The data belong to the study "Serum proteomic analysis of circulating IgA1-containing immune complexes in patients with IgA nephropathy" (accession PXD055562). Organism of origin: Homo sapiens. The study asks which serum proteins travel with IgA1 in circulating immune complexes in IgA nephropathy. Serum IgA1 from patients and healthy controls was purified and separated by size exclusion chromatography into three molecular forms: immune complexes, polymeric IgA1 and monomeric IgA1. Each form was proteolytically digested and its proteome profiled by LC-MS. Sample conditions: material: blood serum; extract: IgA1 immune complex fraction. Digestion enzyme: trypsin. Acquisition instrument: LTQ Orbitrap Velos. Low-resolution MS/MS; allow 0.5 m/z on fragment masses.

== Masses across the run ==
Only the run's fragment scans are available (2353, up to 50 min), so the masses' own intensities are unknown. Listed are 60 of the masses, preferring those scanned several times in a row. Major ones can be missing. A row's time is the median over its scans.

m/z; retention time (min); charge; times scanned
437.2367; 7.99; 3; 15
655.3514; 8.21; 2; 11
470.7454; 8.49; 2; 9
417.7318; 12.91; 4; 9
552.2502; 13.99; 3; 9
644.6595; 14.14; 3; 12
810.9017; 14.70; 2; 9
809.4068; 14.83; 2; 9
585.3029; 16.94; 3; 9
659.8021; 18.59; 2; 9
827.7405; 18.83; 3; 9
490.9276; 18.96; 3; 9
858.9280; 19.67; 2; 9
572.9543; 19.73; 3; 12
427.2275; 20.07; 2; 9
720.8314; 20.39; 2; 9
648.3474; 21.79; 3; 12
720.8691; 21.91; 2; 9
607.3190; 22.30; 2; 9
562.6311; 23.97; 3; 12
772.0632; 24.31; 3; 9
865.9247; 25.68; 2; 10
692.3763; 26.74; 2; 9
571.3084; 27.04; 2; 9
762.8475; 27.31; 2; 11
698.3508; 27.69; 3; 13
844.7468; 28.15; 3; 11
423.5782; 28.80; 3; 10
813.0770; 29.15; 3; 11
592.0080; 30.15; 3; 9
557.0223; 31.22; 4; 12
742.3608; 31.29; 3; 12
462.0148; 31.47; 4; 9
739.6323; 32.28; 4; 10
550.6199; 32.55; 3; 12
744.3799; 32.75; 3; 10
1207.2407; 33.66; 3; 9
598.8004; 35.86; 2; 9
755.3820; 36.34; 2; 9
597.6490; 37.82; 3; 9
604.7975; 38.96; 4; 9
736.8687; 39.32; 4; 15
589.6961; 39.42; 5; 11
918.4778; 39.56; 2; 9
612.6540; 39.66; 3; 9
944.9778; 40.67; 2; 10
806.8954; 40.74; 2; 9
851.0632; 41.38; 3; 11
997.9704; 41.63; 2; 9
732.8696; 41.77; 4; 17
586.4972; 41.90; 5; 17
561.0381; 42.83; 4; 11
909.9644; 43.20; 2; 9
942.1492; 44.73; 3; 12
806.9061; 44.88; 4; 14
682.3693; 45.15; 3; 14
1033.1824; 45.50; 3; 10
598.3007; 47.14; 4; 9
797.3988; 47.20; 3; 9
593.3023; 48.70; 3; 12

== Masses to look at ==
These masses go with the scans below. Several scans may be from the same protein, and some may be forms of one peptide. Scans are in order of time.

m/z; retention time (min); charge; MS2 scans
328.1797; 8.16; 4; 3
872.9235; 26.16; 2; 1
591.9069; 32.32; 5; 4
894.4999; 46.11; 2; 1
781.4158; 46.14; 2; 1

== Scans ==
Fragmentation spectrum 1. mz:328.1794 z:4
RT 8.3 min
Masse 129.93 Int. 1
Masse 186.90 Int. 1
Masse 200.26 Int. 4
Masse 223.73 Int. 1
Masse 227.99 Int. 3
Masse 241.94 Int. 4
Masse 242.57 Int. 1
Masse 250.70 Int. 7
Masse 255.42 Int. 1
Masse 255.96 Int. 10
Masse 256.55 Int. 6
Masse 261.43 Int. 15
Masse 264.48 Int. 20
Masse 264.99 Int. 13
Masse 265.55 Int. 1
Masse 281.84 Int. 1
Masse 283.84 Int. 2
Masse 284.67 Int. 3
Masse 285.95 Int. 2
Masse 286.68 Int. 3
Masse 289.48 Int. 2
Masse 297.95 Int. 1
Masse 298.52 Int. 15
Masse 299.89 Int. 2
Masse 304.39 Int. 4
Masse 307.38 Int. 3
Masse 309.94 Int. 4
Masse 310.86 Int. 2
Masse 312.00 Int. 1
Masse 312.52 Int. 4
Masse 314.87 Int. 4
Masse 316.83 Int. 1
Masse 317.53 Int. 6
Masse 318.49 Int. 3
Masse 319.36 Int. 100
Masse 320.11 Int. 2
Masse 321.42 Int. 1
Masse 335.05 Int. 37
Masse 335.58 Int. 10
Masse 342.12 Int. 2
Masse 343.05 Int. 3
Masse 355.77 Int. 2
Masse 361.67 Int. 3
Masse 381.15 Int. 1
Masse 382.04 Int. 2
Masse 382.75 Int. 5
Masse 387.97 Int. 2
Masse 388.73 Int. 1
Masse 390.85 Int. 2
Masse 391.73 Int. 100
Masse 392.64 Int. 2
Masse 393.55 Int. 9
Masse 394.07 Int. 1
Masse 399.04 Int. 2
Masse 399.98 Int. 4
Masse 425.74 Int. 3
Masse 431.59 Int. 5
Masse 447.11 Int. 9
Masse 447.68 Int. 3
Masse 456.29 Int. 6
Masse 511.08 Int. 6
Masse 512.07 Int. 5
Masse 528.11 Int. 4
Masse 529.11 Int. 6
First choice: LNNGEITQHRK (confidence 0.90)
Protein: C4b-binding protein alpha chain (C4BPA, P04003)
Peak labels: 335.05 = y5^2, 391.73 = y6^2, 227.99 = b2, 342.12 = b3, 528.11 = b5, 264.48 = b5^2

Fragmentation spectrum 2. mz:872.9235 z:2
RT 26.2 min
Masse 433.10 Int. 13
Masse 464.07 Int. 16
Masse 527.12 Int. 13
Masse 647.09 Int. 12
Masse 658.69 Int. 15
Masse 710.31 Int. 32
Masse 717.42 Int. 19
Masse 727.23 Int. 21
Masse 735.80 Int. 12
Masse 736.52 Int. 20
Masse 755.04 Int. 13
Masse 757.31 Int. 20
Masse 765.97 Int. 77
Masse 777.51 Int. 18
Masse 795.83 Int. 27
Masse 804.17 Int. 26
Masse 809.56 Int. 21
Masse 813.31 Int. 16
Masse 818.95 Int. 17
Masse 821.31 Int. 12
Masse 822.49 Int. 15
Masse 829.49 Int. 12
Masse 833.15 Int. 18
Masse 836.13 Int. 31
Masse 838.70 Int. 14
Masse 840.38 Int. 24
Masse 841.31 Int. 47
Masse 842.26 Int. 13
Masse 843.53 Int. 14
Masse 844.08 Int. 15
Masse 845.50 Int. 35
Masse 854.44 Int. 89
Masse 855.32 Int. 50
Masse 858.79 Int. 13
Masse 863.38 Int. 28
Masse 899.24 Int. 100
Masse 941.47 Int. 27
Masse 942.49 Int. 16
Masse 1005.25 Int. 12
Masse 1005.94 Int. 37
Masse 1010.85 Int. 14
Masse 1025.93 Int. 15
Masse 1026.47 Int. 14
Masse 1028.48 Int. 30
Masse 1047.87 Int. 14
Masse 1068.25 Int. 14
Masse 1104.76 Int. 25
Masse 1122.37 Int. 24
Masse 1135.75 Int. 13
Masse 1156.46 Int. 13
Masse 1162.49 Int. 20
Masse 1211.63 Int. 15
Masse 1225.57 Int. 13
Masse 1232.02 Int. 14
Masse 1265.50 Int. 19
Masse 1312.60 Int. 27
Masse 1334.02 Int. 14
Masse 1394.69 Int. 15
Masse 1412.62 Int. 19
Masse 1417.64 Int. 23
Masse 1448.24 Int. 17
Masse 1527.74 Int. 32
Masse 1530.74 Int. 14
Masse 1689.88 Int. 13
First choice: TLISSSQSCQYTLDAK (confidence 0.99)
Protein: Apolipoprotein B-100 (APOB, P04114)
Peak labels: 710.31 = y6, 941.47 = y8, 1028.48 = y9, 1156.46 = y10, 1417.64 = y13, 1530.74 = y14, 765.97 = y14^2, 822.49 = y15^2, 717.42 = b7, 1412.62 = b13, 1527.74 = b14, 1225.57 = y11-H2O, 1312.60 = y12-H2O, 1394.69 = b13-H2O, 942.49 = y8 isotope

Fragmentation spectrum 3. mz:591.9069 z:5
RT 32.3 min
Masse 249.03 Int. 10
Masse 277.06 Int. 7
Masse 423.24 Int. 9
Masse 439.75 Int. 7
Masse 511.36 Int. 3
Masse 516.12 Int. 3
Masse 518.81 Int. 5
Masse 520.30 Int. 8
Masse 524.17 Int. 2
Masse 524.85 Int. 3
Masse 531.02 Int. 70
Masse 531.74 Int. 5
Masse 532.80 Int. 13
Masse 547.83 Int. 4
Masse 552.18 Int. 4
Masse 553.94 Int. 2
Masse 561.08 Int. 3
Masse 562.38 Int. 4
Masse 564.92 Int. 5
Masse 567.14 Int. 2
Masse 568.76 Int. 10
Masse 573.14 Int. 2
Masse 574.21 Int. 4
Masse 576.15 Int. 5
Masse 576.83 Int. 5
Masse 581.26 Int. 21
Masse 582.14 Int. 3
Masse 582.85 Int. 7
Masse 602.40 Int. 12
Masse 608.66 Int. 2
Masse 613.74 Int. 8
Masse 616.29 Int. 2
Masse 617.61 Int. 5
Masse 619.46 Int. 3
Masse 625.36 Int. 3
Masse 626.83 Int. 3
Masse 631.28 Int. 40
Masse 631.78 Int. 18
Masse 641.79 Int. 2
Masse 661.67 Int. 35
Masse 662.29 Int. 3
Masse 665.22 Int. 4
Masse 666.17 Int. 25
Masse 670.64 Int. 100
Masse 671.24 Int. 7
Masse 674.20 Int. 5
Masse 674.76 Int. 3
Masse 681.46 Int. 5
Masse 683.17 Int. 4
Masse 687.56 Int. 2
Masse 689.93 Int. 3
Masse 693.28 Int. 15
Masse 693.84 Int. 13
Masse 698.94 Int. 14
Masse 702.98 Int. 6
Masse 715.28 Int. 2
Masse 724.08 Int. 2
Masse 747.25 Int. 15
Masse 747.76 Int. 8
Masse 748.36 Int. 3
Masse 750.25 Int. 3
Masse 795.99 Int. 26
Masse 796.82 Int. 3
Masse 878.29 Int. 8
First choice: YLDKTEQWSTLPPETKDHAVDLIQK (confidence 0.99)
Protein: Complement C4-B (C4B, P0C0L5) (or a close relative)
Peak labels: 616.29 = y5, 715.28 = y6, 698.94 = y12^2, 747.25 = y13^2, 795.99 = y14^2, 531.02 = y14^3, 568.76 = y15^3, 602.40 = y16^3, 631.28 = y17^3, 693.28 = y18^3, 277.06 = b2, 520.30 = b4, 750.25 = b6, 878.29 = b7, 532.80 = b8^2, 249.03 = a2

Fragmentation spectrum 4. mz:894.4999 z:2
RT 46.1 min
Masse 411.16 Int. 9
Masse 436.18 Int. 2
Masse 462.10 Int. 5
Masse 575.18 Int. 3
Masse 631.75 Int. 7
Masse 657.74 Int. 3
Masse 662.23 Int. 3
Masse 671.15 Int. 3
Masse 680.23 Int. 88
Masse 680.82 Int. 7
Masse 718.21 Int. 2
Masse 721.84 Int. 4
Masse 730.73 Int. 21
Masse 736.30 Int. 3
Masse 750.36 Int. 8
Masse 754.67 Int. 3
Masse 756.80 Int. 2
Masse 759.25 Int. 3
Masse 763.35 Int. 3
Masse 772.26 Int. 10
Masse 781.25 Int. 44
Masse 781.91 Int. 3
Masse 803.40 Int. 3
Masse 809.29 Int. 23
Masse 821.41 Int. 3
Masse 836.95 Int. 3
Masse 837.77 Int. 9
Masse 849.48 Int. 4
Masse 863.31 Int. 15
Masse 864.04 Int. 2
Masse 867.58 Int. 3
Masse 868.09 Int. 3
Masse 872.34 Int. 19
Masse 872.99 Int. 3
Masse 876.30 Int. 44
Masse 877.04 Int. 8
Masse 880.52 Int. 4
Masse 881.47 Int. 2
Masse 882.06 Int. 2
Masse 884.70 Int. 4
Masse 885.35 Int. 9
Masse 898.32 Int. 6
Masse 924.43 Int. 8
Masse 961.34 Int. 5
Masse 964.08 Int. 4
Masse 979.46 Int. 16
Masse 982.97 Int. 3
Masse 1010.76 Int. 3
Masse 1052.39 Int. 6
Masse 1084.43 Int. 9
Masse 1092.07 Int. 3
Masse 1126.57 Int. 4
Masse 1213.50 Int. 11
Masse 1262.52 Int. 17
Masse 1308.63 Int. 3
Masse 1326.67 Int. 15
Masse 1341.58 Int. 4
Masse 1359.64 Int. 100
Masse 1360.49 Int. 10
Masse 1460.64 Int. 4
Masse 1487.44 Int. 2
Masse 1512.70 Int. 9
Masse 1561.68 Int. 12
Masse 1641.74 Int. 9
First choice: IITTPPLKDFSLWEK (confidence 0.99)
Protein: Apolipoprotein B-100 (APOB, P04114)
Peak labels: 462.10 = y3, 575.18 = y4, 662.23 = y5, 809.29 = y6, 924.43 = y7, 1052.39 = y8, 1262.52 = y10, 631.75 = y10^2, 1359.64 = y11, 680.23 = y11^2, 1460.64 = y12, 730.73 = y12^2, 1561.68 = y13, 781.25 = y13^2, 837.77 = y14^2, 736.30 = b7, 979.46 = b9, 1126.57 = b10, 1213.50 = b11, 1326.67 = b12, 1512.70 = b13, 1641.74 = b14, 1341.58 = y11-H2O, 772.26 = y13-H2O^2, 411.16 = b4-H2O, 1308.63 = b12-H2O, 885.35 = p-H2O^2, 1360.49 = y11 isotope

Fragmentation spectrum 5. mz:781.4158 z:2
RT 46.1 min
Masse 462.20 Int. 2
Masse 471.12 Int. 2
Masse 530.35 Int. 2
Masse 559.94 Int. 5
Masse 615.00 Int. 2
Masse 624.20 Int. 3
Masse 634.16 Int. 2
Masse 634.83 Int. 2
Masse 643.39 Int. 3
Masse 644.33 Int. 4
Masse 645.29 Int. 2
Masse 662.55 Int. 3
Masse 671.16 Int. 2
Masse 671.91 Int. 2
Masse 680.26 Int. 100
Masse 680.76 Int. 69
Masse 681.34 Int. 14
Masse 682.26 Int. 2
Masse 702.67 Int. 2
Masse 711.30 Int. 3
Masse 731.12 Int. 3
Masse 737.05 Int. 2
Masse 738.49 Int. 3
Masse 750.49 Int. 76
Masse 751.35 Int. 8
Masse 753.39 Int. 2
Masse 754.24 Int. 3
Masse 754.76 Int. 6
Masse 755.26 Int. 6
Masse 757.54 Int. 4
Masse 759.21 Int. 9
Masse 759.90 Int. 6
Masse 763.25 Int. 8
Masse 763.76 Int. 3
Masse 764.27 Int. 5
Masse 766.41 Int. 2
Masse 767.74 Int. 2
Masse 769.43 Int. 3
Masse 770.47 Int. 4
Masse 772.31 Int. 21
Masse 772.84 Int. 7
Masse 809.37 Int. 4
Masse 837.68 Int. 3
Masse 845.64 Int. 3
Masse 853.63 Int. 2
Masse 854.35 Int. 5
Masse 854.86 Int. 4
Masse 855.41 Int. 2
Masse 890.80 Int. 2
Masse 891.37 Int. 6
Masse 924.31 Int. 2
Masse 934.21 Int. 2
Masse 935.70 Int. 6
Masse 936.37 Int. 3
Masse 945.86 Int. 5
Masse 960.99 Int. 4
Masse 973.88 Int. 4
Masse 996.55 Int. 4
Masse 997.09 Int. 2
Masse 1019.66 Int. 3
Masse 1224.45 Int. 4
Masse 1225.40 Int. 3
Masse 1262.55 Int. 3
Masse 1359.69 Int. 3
Compared with scan 4, the neutral mass is about 226.17 Da lighter. The peaks in common include scan 4's y3, y6, y11 and y11^2. Moved by the same mass: scan 4's b9 to 753.39 (b7 here).
First choice: TTPPLKDFSLWEK (confidence 0.99)
Protein: Apolipoprotein B-100 (APOB, P04114)
Peak labels: 462.20 = y3, 809.37 = y6, 1359.69 = y11, 680.26 = y11^2, 753.39 = b7, 772.31 = p-H2O^2

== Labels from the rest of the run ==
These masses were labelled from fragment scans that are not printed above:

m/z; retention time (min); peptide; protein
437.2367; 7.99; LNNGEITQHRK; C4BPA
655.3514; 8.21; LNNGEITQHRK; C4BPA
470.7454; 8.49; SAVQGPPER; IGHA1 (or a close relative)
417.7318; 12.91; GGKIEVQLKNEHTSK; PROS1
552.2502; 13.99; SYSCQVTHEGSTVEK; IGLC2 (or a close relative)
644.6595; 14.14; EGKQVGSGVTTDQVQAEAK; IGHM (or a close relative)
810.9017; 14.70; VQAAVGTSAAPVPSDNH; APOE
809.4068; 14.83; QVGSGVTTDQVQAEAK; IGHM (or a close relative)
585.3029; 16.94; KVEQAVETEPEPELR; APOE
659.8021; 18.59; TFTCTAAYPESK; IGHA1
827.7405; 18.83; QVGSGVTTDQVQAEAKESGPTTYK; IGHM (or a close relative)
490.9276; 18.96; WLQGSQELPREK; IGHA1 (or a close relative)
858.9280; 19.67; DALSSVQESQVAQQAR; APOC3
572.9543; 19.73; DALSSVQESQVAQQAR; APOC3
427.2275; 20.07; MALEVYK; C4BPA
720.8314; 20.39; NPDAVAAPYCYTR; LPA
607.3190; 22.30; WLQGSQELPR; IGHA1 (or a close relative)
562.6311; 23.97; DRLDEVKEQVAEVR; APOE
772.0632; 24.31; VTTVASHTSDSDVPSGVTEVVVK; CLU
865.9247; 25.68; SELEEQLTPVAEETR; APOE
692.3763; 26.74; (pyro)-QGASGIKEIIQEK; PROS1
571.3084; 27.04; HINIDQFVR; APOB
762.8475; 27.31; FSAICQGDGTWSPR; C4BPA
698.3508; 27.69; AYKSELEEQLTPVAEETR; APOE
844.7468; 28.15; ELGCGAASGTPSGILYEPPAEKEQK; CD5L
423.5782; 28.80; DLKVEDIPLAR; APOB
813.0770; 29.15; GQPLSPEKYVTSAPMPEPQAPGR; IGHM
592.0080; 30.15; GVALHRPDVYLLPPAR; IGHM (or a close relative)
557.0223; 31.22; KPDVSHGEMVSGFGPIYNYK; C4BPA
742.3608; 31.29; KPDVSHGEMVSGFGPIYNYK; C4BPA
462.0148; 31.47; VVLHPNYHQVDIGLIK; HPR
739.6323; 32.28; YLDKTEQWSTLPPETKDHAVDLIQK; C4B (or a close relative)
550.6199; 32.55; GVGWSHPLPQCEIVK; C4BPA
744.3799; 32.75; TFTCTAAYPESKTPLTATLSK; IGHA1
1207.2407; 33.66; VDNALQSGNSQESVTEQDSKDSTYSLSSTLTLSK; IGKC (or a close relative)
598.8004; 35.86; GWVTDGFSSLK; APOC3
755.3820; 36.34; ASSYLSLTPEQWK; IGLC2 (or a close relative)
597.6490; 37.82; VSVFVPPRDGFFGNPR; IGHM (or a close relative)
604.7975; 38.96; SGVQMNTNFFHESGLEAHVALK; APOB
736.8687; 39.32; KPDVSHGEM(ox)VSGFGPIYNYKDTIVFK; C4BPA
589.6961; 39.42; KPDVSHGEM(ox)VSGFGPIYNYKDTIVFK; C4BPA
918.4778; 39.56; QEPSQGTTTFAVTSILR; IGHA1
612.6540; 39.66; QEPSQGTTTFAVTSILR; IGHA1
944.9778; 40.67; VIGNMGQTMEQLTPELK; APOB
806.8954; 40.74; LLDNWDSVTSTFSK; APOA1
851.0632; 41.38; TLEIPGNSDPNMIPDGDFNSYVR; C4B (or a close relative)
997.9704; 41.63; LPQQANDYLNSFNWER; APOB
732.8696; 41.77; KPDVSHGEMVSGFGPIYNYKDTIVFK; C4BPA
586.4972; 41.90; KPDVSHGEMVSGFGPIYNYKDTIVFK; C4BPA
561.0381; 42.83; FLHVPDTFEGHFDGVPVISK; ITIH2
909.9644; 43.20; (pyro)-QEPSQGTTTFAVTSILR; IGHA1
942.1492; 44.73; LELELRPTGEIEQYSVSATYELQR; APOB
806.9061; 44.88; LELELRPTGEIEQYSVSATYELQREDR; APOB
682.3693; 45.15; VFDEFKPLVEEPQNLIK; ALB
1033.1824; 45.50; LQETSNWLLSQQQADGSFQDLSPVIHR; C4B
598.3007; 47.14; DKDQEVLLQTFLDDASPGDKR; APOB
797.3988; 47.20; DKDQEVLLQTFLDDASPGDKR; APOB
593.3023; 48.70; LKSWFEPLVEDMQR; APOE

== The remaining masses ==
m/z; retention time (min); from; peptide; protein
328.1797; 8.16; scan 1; LNNGEITQHRK; C4BPA
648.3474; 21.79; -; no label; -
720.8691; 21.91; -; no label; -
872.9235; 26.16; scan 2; TLISSSQSCQYTLDAK; APOB
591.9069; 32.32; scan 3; YLDKTEQWSTLPPETKDHAVDLIQK; C4B (or a close relative)
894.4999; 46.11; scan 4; IITTPPLKDFSLWEK; APOB
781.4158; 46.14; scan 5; TTPPLKDFSLWEK; APOB

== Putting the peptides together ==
- Scans 2, 4 and 5: 3 peptides of Apolipoprotein B-100 (APOB, P04114). These scans cover residues 237-252 and 3141-3155 of its 4563 residues.